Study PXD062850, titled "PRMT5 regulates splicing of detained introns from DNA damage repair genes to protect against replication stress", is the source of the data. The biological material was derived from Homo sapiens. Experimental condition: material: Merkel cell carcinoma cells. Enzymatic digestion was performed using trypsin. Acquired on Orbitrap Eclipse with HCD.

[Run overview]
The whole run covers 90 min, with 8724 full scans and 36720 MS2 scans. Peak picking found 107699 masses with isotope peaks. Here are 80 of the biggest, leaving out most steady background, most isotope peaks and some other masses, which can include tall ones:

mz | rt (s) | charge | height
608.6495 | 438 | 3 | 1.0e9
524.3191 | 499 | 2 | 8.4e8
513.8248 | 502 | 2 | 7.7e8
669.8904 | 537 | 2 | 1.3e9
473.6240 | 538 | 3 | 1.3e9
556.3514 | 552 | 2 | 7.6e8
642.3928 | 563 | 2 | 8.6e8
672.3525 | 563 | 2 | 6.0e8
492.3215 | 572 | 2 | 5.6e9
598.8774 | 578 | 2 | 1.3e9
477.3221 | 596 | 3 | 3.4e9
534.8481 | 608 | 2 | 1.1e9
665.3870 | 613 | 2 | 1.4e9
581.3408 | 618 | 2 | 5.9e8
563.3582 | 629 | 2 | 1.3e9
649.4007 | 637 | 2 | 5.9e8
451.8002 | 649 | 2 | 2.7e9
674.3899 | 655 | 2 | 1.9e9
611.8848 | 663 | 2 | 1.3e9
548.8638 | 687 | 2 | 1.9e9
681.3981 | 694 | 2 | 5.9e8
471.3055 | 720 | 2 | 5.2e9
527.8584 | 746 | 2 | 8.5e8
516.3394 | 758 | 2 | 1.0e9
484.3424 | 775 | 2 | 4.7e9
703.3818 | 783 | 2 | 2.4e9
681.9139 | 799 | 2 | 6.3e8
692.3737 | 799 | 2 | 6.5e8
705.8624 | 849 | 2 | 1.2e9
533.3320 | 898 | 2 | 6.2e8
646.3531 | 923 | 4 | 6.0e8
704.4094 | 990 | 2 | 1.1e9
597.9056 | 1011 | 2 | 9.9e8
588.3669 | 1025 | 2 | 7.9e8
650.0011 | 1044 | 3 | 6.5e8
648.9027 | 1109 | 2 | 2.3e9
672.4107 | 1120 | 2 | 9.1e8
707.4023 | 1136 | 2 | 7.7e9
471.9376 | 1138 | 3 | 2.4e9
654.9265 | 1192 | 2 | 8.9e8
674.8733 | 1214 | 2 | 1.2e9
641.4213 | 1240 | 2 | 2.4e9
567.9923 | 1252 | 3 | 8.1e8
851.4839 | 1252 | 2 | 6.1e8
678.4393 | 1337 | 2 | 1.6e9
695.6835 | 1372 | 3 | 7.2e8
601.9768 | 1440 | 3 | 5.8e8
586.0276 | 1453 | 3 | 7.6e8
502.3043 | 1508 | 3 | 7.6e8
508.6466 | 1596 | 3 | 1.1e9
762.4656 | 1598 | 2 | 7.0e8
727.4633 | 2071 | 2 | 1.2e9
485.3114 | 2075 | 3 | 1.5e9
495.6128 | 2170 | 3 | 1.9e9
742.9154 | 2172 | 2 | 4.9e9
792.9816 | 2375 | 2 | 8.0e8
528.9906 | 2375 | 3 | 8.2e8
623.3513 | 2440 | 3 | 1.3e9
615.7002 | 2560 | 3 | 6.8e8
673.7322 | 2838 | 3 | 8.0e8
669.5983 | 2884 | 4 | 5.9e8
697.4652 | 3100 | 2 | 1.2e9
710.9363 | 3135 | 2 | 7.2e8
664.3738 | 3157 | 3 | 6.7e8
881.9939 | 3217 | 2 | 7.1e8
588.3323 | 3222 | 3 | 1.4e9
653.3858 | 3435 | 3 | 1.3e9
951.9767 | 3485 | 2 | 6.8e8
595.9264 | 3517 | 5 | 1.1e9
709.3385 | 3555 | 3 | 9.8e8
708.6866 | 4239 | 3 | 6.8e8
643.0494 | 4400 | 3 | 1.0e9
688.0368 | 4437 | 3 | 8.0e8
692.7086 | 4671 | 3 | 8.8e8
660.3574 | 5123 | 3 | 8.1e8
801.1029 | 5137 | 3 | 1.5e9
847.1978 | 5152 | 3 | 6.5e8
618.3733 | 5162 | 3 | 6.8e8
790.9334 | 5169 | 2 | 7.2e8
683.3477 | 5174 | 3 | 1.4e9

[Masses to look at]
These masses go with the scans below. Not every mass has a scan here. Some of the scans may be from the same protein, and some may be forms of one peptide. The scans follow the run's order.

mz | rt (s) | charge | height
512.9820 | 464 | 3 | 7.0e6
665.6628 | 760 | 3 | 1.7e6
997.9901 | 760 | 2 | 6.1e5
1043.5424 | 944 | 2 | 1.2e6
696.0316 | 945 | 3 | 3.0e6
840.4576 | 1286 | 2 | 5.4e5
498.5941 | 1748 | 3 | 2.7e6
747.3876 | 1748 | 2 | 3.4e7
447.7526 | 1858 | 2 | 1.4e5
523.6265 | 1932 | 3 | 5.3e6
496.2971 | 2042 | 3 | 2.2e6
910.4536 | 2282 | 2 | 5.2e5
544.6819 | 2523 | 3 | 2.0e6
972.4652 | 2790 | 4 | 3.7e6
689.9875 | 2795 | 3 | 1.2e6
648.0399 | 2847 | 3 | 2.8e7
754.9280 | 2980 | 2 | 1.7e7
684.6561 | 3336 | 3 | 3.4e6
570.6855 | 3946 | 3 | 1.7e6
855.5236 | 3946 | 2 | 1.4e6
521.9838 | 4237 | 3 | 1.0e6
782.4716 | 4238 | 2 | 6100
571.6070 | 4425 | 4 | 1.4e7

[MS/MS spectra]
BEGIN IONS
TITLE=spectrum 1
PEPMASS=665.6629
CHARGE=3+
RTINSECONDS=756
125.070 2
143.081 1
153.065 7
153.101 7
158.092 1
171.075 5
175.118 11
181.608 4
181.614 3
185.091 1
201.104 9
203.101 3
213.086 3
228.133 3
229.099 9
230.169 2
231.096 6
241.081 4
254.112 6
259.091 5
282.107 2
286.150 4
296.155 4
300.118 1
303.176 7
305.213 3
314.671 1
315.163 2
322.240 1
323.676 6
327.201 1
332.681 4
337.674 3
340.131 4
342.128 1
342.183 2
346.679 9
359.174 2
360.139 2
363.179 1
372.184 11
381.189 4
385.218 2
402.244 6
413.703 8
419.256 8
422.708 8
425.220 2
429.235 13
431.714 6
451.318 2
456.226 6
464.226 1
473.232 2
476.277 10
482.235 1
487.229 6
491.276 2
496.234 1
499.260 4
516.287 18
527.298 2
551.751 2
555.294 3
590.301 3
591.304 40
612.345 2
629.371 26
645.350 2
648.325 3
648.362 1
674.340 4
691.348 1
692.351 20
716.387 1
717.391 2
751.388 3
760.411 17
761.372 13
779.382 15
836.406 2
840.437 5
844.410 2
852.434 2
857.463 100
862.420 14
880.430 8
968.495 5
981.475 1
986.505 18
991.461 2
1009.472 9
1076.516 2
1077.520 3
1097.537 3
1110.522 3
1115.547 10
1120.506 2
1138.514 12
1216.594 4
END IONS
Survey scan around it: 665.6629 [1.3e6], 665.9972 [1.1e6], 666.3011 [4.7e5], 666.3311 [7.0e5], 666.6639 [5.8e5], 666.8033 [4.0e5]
Top hit: (tmtpro)-NGDTSTEEPMLNVQR (0.99)
Peaks accounted for: 857.46 y7 | 591.30 b3 | 629.37 y5 | 692.35 b4 | 986.51 y8 | 516.29 y4 | 760.41 y6 | 779.38 b5 | 862.42 b6-H2O | 761.37 b5-H2O | 429.24 y7 2+ | 1138.51 b8 | 175.12 y1 | 476.28 b2 | 1115.55 y9 | 201.10 int(PM-CO) | 229.10 int(PM) | 1009.47 b7 | 419.26 b1 | 880.43 b6 | 303.18 y2 | 231.10 int(TE) | 402.24 y3 | 456.23 int(PMLN) | 259.09 int(EE) | 968.50 y8-H2O | 840.44 y7-NH3 | 286.15 y2-NH3 | 674.34 b4-H2O | 241.08 int(EE-H2O) | 499.26 y4-NH3 | 1216.59 y10 | 203.10 int(TE-CO) | 751.39 a5 | 1097.54 y9-H2O | 228.13 int(LN) | 555.29 int(PMLNV) | 305.21 intact tag | 213.09 int(TE-H2O) | 1110.52 a8 | 342.18 int(PML) | 991.46 b7-H2O | 359.17 int(MLN) | 385.22 y3-NH3 | 360.14 int(TEE) | 1120.51 b8-H2O | 612.35 y5-NH3 | 852.43 a6 | 981.48 a7 | 158.09 y1-NH3 | 342.13 int(TEE-H2O) | 327.20 int(LNV)

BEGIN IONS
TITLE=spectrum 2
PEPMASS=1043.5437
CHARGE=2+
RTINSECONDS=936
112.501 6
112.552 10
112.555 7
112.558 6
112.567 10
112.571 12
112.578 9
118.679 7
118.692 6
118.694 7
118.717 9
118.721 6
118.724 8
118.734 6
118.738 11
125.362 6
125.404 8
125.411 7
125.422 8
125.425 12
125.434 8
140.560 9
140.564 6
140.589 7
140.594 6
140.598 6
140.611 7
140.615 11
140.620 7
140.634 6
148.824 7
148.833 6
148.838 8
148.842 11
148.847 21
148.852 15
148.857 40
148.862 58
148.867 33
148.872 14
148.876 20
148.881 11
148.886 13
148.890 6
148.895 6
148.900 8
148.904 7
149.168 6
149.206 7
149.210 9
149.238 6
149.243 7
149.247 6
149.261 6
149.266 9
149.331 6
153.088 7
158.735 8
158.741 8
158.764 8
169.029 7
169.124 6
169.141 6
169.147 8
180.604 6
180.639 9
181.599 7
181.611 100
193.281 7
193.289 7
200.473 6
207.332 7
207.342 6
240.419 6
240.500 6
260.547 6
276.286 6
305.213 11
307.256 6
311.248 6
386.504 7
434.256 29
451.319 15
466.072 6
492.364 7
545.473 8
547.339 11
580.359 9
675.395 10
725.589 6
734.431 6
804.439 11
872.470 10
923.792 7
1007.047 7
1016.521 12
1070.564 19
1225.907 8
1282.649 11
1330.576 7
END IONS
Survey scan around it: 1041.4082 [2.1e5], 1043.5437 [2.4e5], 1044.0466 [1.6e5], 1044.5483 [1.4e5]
Top hit: (tmtpro)-EIQEPDPTYEEK(tmtpro) (0.90)
Peaks accounted for: 434.26 b1 | 1070.56 y6 | 451.32 y1 | 1016.52 b6 | 804.44 b4 | 1282.65 y8 | 305.21 intact tag | 547.34 b2 | 675.40 b3 | 872.47 y4 | 580.36 y2

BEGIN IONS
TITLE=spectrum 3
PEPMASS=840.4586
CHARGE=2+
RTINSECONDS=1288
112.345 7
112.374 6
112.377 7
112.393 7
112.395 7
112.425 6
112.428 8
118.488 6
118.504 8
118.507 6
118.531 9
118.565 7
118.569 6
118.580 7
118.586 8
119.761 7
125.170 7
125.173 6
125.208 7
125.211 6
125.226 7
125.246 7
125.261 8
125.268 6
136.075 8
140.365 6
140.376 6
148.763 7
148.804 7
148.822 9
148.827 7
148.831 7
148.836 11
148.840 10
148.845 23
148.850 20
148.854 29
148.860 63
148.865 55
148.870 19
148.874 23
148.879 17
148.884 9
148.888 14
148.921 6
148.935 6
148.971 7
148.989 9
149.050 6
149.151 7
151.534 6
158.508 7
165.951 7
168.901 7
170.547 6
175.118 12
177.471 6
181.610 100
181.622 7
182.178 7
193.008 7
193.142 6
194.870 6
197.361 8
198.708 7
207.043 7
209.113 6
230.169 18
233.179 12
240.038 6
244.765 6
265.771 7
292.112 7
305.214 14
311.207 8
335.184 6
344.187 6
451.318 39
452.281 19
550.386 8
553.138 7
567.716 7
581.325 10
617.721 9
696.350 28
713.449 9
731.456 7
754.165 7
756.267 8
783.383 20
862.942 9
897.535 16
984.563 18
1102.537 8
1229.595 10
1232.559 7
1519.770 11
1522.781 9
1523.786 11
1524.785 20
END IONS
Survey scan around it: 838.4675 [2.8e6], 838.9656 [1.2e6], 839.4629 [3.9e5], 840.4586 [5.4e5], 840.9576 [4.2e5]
Top hit: (tmtpro)-FEDSPSYVK(tmtpro) (0.99)
Peaks accounted for: 451.32 y1 | 696.35 b3 | 783.38 b4 | 452.28 b1 | 984.56 y6 | 897.54 y5 | 305.21 intact tag | 1229.60 b8 | 581.33 b2 | 713.45 y3 | 550.39 y2 | 136.08 immonium Y

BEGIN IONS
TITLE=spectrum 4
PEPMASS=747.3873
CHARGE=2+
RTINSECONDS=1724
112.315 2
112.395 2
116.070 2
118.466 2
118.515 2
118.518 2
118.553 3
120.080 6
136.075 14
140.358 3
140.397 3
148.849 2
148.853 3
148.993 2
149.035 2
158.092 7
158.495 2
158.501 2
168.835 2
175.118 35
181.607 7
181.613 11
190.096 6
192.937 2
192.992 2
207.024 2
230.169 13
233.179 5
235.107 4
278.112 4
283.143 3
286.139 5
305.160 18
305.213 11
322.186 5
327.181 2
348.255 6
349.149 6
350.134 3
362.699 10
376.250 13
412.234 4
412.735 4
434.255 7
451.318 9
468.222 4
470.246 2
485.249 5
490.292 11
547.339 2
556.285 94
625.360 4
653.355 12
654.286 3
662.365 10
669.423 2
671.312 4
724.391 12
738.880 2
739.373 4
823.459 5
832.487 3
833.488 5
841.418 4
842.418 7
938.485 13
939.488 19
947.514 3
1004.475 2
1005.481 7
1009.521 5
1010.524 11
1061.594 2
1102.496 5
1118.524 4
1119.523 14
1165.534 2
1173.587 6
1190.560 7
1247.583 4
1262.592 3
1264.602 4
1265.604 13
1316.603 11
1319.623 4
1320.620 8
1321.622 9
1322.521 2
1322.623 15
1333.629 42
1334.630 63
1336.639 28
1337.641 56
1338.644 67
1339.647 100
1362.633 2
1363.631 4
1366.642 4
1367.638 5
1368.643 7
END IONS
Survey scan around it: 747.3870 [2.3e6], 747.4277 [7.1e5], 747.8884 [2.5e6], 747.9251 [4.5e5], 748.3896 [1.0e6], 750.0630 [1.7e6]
Top hit: (tmtpro)-ANYAVDAYFR (0.99)
Peaks accounted for: 556.29 y4 | 175.12 y1 | 305.16 y2-NH3 | 136.08 immonium Y | 938.49 b6 | 376.25 b1 | 724.39 b4 | 653.36 b3 | 305.21 intact tag | 490.29 b2 | 158.09 y1-NH3 | 349.15 int(NYA) | 348.26 a1 | 120.08 immonium F | 485.25 y3 | 823.46 b5 | 286.14 int(AVD) | 322.19 y2 | 1009.52 b7 | 841.42 y7 | 468.22 y3-NH3 | 671.31 y5 | 1118.52 y9 | 625.36 a3 | 350.13 int(DAY) | 654.29 y5-NH3 | 1004.48 y8
Probably mixed in: (tmtpro)-ELDYFAK(tmtpro) (2+, m/z 747.43): 451.32 y1 | 547.34 b2 | 662.37 b3 | 669.42 y3 | 832.49 y4 | 947.51 y5

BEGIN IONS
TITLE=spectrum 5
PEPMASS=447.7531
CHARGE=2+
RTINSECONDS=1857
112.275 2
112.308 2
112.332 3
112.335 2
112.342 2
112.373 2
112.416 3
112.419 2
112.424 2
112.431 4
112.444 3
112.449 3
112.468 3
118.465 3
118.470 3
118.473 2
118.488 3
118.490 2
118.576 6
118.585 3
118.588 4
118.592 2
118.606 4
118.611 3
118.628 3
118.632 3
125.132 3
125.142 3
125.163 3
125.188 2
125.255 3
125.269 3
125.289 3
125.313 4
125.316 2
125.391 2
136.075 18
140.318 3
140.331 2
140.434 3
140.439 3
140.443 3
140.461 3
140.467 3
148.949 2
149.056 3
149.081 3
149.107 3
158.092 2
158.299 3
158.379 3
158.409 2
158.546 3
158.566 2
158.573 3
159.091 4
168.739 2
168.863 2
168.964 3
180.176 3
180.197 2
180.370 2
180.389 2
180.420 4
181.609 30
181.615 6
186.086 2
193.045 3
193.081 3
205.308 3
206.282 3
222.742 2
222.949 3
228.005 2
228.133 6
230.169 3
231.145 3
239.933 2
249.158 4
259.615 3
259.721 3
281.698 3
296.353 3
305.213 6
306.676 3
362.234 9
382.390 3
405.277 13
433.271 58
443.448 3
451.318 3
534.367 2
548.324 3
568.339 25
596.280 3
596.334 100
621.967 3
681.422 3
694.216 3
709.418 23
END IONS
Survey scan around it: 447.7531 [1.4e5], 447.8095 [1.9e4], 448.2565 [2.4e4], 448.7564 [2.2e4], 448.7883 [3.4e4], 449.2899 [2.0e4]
Top hit: not identified

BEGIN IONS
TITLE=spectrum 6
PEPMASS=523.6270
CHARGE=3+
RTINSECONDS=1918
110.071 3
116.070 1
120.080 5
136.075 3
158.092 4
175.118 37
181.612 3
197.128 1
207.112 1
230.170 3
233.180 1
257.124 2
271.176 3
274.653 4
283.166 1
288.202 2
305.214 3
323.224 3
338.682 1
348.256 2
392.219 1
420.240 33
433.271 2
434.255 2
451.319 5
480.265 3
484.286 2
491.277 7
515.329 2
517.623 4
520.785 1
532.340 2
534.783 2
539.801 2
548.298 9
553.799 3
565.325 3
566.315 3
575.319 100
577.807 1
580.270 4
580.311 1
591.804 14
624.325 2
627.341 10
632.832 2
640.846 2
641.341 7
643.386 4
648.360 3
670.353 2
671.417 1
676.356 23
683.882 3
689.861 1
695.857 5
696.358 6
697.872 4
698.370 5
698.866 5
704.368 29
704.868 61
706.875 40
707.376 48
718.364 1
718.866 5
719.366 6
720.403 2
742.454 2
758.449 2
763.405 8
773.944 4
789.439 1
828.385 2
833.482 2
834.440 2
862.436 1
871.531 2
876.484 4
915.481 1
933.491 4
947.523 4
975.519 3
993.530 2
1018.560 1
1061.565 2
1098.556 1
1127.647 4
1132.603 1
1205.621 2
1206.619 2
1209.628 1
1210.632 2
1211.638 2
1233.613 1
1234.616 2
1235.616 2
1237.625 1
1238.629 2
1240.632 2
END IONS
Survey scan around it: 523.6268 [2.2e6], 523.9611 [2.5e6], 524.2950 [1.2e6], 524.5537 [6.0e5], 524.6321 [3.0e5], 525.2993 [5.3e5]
Top hit: not identified

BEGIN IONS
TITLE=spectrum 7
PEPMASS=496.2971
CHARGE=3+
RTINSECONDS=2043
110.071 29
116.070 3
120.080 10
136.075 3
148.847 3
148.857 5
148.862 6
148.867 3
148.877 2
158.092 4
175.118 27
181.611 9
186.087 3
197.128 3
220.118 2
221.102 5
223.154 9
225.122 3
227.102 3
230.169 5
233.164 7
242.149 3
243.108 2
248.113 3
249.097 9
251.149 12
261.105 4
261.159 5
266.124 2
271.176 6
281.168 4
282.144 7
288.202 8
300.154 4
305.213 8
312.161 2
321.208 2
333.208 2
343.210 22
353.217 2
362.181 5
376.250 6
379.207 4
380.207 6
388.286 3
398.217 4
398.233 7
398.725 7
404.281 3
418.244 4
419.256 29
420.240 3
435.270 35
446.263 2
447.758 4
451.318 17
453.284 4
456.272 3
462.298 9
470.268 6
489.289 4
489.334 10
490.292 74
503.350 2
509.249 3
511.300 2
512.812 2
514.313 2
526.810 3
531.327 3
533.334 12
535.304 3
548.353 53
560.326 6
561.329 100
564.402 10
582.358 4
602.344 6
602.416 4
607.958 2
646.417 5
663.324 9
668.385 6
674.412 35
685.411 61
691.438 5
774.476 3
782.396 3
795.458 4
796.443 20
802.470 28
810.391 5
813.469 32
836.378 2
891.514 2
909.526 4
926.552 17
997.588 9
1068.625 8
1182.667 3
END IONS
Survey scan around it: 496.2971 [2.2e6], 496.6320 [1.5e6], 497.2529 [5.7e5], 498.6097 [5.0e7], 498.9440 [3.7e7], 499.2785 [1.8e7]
Top hit: (tmtpro)-NAALQHLFIR (0.99)
Peaks accounted for: 561.33 b3 | 490.29 b2 | 685.41 y5 | 548.35 y4 | 674.41 b4 | 435.27 y3 | 813.47 y6 | 110.07 immonium H | 419.26 b1 | 802.47 b5 | 175.12 y1 | 343.21 y5 2+ | 796.44 y6-NH3 | 926.55 y7 | 533.33 a3 | 251.15 int(HL) | 120.08 immonium F | 462.30 a2 | 223.15 int(HL-CO) | 997.59 y8 | 305.21 intact tag | 288.20 y2 | 1068.63 y9 | 398.73 y6-NH3 2+ | 233.16 int(LF-CO) | 271.18 y2-NH3 | 470.27 b6 2+ | 668.39 y5-NH3 | 261.16 int(LF) | 646.42 a4 | 418.24 y3-NH3 | 379.21 int(LQH) | 398.22 int(HLF) | 158.09 y1-NH3 | 909.53 y7-NH3 | 774.48 a5 | 526.81 b7 2+ | 531.33 y4-NH3 | 242.15 int(LQ) | 266.12 int(QH) | 511.30 int(HLFI)

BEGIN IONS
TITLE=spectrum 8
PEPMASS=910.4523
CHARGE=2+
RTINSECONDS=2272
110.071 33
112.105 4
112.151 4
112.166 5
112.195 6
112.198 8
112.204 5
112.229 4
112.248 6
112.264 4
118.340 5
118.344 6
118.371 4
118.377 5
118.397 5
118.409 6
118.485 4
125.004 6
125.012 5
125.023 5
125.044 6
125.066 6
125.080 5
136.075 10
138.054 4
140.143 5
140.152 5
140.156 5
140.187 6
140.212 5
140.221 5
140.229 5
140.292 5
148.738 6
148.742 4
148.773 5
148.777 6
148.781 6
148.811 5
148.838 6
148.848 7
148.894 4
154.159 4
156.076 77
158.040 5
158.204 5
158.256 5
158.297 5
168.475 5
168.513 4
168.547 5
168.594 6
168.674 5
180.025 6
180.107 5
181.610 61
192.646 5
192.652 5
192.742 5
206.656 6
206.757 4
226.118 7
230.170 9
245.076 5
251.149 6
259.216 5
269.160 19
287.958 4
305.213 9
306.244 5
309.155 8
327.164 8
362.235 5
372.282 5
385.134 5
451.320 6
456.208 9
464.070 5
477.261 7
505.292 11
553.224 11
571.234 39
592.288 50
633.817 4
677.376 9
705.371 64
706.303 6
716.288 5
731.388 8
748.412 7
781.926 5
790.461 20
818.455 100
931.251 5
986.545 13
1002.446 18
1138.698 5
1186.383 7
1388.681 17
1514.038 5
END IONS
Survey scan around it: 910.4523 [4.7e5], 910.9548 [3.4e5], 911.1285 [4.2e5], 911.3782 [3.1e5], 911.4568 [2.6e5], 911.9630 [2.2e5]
Top hit: (tmtpro)-GDDLLPAGTEDYIH (0.99)
Peaks accounted for: 818.46 b5 | 156.08 y1 | 705.37 b4 | 592.29 b3 | 571.23 int(PAGTED) | 110.07 immonium H | 790.46 a5 | 269.16 y2 | 1002.45 y9 | 1388.68 b11 | 986.55 b7 | 136.08 immonium Y | 305.21 intact tag | 456.21 int(PAGTE) | 677.38 a4 | 327.16 int(PAGT) | 477.26 b2 | 226.12 int(PAG) | 251.15 y2-H2O | 362.24 b1 | 245.08 int(ED)

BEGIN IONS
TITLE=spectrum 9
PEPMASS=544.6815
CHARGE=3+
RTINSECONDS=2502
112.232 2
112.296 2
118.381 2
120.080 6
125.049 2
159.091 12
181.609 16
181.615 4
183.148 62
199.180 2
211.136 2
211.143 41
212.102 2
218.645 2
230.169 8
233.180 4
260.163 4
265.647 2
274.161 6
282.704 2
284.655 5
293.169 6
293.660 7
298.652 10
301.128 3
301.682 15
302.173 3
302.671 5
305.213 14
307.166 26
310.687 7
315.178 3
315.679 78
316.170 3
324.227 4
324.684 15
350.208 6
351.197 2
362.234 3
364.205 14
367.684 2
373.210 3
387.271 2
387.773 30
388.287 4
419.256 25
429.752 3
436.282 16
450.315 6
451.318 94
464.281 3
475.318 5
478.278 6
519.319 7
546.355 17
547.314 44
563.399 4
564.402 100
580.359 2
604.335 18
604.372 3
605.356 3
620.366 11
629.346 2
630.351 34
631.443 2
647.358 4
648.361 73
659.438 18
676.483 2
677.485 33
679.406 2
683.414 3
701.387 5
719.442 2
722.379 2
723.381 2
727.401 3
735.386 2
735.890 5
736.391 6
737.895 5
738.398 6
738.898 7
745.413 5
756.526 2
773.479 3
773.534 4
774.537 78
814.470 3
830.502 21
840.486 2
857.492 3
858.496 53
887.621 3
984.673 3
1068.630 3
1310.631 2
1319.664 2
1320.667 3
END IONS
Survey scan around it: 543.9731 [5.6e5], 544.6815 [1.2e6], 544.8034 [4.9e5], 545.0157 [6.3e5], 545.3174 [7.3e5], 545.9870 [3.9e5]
Top hit: (tmtpro)-NQTPLPLIK(tmtpro) (0.99)
Peaks accounted for: 564.40 y2 | 451.32 y1 | 774.54 y4 | 648.36 b3 | 183.15 int(PL-CO) | 858.50 b5 | 547.31 b2 | 211.14 int(PL) | 630.35 b3-H2O | 677.49 y3 | 387.77 y4 2+ | 419.26 b1 | 830.50 a5 | 305.21 intact tag | 620.37 a3 | 519.32 a2 | 745.41 b4 | 324.23 int(LPL) | 984.67 y6 | 727.40 b4-H2O | 887.62 y5 | 1068.63 b7 | 756.53 y4-H2O | 840.49 b5-H2O | 282.70 y2 2+

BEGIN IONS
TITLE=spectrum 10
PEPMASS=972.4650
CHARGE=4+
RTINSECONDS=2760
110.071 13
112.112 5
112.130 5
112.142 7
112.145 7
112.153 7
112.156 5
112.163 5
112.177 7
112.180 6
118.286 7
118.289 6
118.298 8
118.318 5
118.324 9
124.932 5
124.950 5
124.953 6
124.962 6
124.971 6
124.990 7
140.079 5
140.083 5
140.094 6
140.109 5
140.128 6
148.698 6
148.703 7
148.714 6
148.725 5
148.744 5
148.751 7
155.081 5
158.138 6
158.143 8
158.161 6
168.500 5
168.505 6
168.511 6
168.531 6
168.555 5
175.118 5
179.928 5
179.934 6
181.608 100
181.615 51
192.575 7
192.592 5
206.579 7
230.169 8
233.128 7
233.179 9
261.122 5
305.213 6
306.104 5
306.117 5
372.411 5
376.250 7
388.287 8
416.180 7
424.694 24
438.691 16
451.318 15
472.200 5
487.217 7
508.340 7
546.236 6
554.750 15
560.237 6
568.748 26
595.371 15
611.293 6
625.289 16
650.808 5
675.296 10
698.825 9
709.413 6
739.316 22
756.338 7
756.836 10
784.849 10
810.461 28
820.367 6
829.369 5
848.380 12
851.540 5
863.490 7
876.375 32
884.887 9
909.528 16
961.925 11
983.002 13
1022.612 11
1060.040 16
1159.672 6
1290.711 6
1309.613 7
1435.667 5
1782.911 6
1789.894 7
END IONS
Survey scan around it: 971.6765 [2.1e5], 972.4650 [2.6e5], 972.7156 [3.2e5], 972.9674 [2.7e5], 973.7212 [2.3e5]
Top hit: (tmtpro)-C(cam)C(cam)NHPYLFDGAEPGPPYTTDMHLVTNSGK(tmtpro) (0.99)
Peaks accounted for: 876.38 b4 | 810.46 y5 | 568.75 b6 2+ | 739.32 b3 | 438.69 b4 2+ | 625.29 b7 2+ | 909.53 y6 | 1060.04 y17 2+ | 451.32 y1 | 595.37 y3 | 983.00 y15 2+ | 110.07 immonium H | 848.38 a4 | 961.93 b14 2+ | 1022.61 y7 | 675.30 int(PPYTTD) | 756.84 b9 2+ isotope | 784.85 b10 2+ | 698.83 b8 2+ | 884.89 b12 2+ | 508.34 y2 | 487.22 b5 2+ | 756.34 b9 2+ | 820.37 b11 2+ | 1290.71 y9 | 305.21 intact tag | 709.41 y4 | 1159.67 y8 | 560.24 b6-NH3 2+

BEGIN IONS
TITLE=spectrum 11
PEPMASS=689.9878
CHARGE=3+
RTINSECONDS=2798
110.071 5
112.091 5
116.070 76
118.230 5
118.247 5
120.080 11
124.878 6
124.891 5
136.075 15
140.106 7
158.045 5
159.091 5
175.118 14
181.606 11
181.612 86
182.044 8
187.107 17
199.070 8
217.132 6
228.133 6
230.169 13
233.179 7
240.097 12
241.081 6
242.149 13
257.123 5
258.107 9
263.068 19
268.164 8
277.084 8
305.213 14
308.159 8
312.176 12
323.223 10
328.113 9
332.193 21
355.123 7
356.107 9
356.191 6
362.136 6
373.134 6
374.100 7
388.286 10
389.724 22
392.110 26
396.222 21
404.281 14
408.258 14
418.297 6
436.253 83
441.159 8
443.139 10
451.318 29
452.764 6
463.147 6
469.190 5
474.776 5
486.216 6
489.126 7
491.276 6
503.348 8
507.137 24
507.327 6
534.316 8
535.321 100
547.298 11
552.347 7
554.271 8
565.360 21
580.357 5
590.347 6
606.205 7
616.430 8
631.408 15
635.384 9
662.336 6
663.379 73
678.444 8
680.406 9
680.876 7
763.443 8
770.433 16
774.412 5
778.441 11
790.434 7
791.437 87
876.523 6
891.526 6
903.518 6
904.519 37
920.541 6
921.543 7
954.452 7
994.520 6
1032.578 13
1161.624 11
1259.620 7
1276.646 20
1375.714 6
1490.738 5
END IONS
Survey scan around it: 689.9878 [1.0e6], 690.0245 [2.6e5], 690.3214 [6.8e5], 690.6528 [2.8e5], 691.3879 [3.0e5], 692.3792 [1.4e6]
Top hit: (tmtpro)-MVQQLQEDVDM(ox)EDAP (0.99)
Peaks accounted for: 535.32 b2 | 791.44 b4 | 436.25 b1 | 116.07 y1 | 663.38 b3 | 904.52 b5 | 392.11 int(DM(ox)E) | 507.14 int(DM(ox)ED) | 1276.65 b8 | 187.11 y2 | 408.26 a1 | 305.21 intact tag | 1032.58 b6 | 1161.62 b7 | 635.38 a3 | 763.44 a4 | 374.10 int(DM(ox)E-H2O) | 1259.62 b8-NH3 | 355.12 int(QED-H2O) | 507.33 a2 | 486.22 int(LQED) | 1375.71 b9 | 463.15 int(M(ox)EDA) | 876.52 a5 | 373.13 int(QED) | 362.14 int(VDM(ox)) | 356.19 int(VQQ) | 774.41 b4-NH3 | 1490.74 b10

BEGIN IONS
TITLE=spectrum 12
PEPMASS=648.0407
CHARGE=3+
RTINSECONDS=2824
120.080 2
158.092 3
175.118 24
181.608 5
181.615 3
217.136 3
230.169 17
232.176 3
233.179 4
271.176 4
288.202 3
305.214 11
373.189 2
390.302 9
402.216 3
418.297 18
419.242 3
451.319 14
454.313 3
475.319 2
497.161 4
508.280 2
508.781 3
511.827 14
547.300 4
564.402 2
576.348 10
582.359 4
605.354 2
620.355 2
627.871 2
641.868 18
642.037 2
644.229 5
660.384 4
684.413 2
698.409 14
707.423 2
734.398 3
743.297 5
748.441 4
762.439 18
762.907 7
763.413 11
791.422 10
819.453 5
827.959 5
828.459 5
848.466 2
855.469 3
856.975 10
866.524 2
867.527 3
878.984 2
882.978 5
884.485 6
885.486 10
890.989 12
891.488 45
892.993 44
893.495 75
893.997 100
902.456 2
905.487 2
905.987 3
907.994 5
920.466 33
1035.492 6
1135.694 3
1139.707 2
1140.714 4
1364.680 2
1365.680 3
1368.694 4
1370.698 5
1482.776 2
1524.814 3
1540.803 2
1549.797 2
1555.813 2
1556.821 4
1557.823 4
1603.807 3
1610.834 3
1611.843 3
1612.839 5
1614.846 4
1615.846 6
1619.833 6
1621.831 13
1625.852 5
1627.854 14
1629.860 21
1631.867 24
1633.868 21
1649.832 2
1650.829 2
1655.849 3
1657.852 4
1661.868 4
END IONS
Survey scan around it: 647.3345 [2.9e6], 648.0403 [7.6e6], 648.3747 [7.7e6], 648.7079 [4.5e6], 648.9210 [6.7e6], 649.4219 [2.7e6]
Top hit: (tmtpro)-IGK(tmtpro)DEMLQMIR (0.99)
Peaks accounted for: 920.47 y7 | 175.12 y1 | 762.44 b8 2+ | 641.87 b6 2+ | 418.30 b1 | 511.83 b4 2+ | 698.41 b7 2+ | 305.21 intact tag | 763.41 y10 2+ isotope | 576.35 b5 2+ | 791.42 y6 | 390.30 a1 | 762.91 y10 2+ | 1035.49 y8 | 828.46 b9 2+ isotope | 819.45 b9-NH3 2+ | 827.96 b9 2+ | 547.30 y4 | 660.38 y5 | 271.18 y2-NH3 | 454.31 b3 2+ | 402.22 y3-NH3 | 1524.81 y10 | 288.20 y2 | 419.24 y3 | 158.09 y1-NH3 | 734.40 y9 2+ | 902.46 y7-H2O | 642.04 parent-H2O 3+ | 373.19 int(MLQ) | 605.35 int(GK(tmtpro)D) | 475.32 b2

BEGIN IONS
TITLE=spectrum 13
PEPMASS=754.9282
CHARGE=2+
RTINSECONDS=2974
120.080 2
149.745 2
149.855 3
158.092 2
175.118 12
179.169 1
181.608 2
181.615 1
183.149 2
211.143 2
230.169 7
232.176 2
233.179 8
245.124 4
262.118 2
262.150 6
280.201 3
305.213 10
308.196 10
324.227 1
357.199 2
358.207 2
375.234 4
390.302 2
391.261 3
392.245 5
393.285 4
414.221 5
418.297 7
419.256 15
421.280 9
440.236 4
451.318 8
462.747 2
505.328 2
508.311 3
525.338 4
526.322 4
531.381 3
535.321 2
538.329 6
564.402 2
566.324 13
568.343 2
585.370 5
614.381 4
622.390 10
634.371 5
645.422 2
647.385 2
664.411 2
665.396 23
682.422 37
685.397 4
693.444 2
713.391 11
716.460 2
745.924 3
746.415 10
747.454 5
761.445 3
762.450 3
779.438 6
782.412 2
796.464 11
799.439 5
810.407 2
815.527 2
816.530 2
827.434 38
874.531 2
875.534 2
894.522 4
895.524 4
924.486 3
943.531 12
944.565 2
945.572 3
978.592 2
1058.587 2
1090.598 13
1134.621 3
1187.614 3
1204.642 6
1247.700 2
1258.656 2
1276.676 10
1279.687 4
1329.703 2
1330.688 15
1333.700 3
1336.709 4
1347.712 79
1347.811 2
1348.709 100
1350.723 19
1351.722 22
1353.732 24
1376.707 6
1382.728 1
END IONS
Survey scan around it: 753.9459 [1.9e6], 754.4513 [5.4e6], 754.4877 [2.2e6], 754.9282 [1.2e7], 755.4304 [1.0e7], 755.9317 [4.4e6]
Top hit: (tmtpro)-NFFNPPIISR (0.99)
Peaks accounted for: 827.43 b4 | 682.42 y6 | 665.40 y6-NH3 | 419.26 b1 | 566.32 b2 | 1090.60 y9 | 175.12 y1 | 943.53 y8 | 713.39 b3 | 796.46 y7 | 746.42 parent-NH3 2+ | 305.21 intact tag | 308.20 int(PPI) | 421.28 int(PPII) | 262.15 y2 | 538.33 a2 | 779.44 y7-NH3 | 799.44 a4 | 585.37 y5 | 375.23 y3 | 685.40 a3 | 245.12 y2-NH3 | 1134.62 b7 | 745.92 parent-H2O 2+ | 391.26 a1 | 508.31 int(PPIIS) | 924.49 b5 | 120.08 immonium F | 664.41 y6-H2O | 810.41 b4-NH3 | 568.34 y5-NH3 | 158.09 y1-NH3 | 358.21 y3-NH3 | 1247.70 b8 | 324.23 int(PII)

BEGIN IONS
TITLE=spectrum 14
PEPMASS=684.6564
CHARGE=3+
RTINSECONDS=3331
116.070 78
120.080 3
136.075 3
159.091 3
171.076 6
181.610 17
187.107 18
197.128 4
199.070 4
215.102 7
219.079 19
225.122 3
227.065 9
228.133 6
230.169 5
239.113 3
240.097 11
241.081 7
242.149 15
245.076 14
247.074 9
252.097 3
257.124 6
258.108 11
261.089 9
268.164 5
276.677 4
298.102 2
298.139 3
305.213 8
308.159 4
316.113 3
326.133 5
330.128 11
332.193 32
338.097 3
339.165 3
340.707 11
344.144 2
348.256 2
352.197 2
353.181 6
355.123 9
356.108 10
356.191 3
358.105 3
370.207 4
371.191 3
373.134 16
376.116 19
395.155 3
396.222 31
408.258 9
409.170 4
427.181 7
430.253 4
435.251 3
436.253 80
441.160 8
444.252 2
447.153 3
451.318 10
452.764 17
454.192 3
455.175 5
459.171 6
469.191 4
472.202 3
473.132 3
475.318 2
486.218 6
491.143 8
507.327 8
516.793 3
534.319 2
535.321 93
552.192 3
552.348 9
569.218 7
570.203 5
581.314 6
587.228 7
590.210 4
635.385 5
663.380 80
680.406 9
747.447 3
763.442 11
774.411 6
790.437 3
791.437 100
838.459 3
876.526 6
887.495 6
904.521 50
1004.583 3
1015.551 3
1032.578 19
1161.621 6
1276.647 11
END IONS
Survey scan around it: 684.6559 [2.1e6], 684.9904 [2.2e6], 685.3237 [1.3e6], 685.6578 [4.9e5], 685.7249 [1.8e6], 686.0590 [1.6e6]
Relative to scan 11, the neutral mass is about 15.99 Da lighter. The peaks in common include scan 11's b3, b4, b5, b6, b7, b8, y1 and y2.
Top hit: (tmtpro)-MVQQLQEDVDMEDAP (0.99)
Peaks accounted for: 791.44 b4 | 535.32 b2 | 663.38 b3 | 436.25 b1 | 116.07 y1 | 904.52 b5 | 376.12 int(DME) | 1032.58 b6 | 219.08 int(DM-CO) | 187.11 y2 | 373.13 int(QED) | 242.15 int(QL) | 245.08 int(ED) | 240.10 int(QE-H2O) | 258.11 int(QE) | 763.44 a4 | 330.13 int(DVD) | 1276.65 b8 | 247.07 int(DM) | 408.26 a1 | 227.07 int(ED-H2O) | 261.09 int(ME) | 355.12 int(QED-H2O) | 491.14 int(DMED) | 507.33 a2 | 305.21 intact tag | 215.10 int(DV) | 486.22 int(LQED) | 459.17 int(EDVD) | 887.50 b5-NH3 | 257.12 int(QQ) | 228.13 int(VQ) | 353.18 int(LQE-H2O) | 774.41 b4-NH3 | 876.53 a5 | 1161.62 b7 | 635.39 a3 | 326.13 int(EDV-H2O) | 370.21 int(QQL) | 316.11 int(EDA) | 358.11 int(DME-H2O) | 472.20 int(QEDV) | 1004.58 a6 | 371.19 int(LQE) | 1015.55 b6-NH3 | 356.19 int(VQQ) | 447.15 int(MEDA) | 298.10 int(EDA-H2O) | 344.14 int(EDV)

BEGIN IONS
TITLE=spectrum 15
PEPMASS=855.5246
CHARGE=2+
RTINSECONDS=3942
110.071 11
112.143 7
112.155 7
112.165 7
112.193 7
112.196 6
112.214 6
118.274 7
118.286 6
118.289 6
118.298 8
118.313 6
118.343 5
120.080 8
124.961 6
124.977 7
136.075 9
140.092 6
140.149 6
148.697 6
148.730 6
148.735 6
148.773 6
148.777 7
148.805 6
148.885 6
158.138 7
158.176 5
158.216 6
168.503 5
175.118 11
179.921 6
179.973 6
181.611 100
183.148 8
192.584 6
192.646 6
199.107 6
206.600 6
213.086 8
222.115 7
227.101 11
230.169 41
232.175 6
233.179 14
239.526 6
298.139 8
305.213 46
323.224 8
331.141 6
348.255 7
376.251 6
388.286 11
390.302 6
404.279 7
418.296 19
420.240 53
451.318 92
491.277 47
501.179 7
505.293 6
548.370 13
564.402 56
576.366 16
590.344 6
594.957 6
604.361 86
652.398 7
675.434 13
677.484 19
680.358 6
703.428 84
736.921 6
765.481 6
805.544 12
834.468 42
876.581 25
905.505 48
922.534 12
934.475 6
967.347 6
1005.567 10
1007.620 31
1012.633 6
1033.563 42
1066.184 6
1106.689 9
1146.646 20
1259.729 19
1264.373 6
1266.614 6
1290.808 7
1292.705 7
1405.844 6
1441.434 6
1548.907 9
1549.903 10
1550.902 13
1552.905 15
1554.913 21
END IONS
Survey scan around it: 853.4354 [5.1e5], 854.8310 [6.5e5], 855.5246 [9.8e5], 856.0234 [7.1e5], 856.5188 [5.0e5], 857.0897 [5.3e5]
Top hit: (tmtpro)-DALVMAQILK(tmtpro) (0.99)
Peaks accounted for: 451.32 y1 | 604.36 b3 | 703.43 b4 | 564.40 y2 | 420.24 b1 | 905.51 b6 | 491.28 b2 | 305.21 intact tag | 834.47 b5 | 1033.56 b7 | 1007.62 y6 | 876.58 y5 | 1146.65 b8 | 677.48 y3 | 1259.73 b9 | 576.37 a3 | 675.43 a4 | 805.54 y4 | 1005.57 a7 | 1106.69 y7 | 1290.81 y9 | 331.14 int(MAQ)

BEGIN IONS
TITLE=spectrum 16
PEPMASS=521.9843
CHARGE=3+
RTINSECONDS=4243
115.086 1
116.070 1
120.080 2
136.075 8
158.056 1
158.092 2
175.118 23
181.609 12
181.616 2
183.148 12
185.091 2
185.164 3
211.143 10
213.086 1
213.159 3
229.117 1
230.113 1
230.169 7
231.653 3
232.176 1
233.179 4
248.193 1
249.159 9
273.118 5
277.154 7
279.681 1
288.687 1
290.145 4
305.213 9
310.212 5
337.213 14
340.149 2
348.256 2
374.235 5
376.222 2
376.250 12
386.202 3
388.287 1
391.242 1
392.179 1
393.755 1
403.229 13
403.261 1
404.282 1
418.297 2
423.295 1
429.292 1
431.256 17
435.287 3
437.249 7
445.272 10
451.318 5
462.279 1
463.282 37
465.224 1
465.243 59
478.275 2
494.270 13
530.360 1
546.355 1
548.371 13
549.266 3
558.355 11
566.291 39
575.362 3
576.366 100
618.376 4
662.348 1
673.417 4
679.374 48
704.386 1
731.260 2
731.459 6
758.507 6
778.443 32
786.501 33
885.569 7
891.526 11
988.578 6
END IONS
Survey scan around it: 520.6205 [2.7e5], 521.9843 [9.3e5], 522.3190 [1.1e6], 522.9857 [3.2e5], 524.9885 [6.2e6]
Top hit: (tmtpro)-ASLPLVLYIDR (0.99)
Peaks accounted for: 576.37 b3 | 679.37 y5 | 566.29 y4 | 463.28 b2 | 786.50 b5 | 778.44 y6 | 175.12 y1 | 548.37 a3 | 403.23 y3 | 183.15 int(LP-CO) | 376.25 b1 | 891.53 y7 | 558.36 b3-H2O | 211.14 int(LP) | 445.27 b2-H2O | 249.16 int(LY-CO) | 305.21 intact tag | 136.08 immonium Y | 885.57 b6 | 277.15 int(LY) | 758.51 a5 | 988.58 y8 | 273.12 y2-NH3 | 310.21 int(PLV) | 673.42 b4 | 290.15 y2 | 185.16 int(LV-CO) | 386.20 y3-NH3 | 213.16 int(LV) | 549.27 y4-NH3 | 435.29 a2 | 158.09 y1-NH3 | 376.22 int(VLY) | 348.26 a1 | 662.35 y5-NH3 | 229.12 int(ID) | 423.30 int(LPLV) | 392.18 int(YID)

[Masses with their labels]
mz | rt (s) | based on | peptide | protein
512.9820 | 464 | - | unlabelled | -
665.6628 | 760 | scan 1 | (tmtpro)-NGDTSTEEPMLNVQR | MRPS34
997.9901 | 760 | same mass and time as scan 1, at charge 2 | (tmtpro)-NGDTSTEEPMLNVQR | MRPS34
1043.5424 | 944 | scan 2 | (tmtpro)-EIQEPDPTYEEK(tmtpro) | SMARCA5
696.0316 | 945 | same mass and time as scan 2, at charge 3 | (tmtpro)-EIQEPDPTYEEK(tmtpro) | SMARCA5
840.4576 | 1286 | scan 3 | (tmtpro)-FEDSPSYVK(tmtpro) | SMARCA5
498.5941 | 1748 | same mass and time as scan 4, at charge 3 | (tmtpro)-ANYAVDAYFR | SMARCA5 (or a close relative)
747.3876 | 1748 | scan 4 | (tmtpro)-ANYAVDAYFR | SMARCA5 (or a close relative)
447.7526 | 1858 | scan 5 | unlabelled | -
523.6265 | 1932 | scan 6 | unlabelled | -
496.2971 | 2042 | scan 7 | (tmtpro)-NAALQHLFIR | PRDM10
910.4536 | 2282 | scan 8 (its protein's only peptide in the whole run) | (tmtpro)-GDDLLPAGTEDYIH | EIF1B (or a close relative) (rests on one peptide)
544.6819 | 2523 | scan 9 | (tmtpro)-NQTPLPLIK(tmtpro) | TAF9B (or a close relative)
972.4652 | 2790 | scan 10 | (tmtpro)-C(cam)C(cam)NHPYLFDGAEPGPPYTTDMHLVTNSGK(tmtpro) | SMARCA5
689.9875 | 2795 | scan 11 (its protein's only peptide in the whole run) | (tmtpro)-MVQQLQEDVDM(ox)EDAP | RSL24D1 (rests on one peptide)
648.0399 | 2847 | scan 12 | (tmtpro)-IGK(tmtpro)DEMLQMIR | SMARCA5
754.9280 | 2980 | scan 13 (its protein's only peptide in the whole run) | (tmtpro)-NFFNPPIISR | F5 (rests on one peptide)
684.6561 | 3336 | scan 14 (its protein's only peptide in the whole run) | (tmtpro)-MVQQLQEDVDMEDAP | RSL24D1 (rests on one peptide)
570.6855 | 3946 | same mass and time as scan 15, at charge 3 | (tmtpro)-DALVMAQILK(tmtpro) | TAF9B
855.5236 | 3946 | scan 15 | (tmtpro)-DALVMAQILK(tmtpro) | TAF9B
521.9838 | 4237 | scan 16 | (tmtpro)-ASLPLVLYIDR | PRDM10
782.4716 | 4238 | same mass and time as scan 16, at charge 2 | (tmtpro)-ASLPLVLYIDR | PRDM10
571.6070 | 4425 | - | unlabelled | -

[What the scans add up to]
- Scans 2, 3, 4, 10 and 12: 5 peptides of SWI/SNF-related matrix-associated actin-dependent regulator of chromatin subfamily A member 5 (SMARCA5, O60264). These scans cover residues 72-83, 168-176, 456-484, 645-655 and 740-749 of its 1052 residues. 1 of the peptides could also come from a close relative.
- Scans 7 and 16: 2 peptides of PR domain zinc finger protein 10 (PRDM10, Q9NQV6). These scans cover residues 206-216 and 515-524 of its 1147 residues.
- Scans 9 and 15: 2 peptides of Transcription initiation factor TFIID subunit 9B (TAF9B, Q9HBM6). These scans cover residues 15-24 and 100-108 of its 251 residues. 1 of the peptides could also come from a close relative.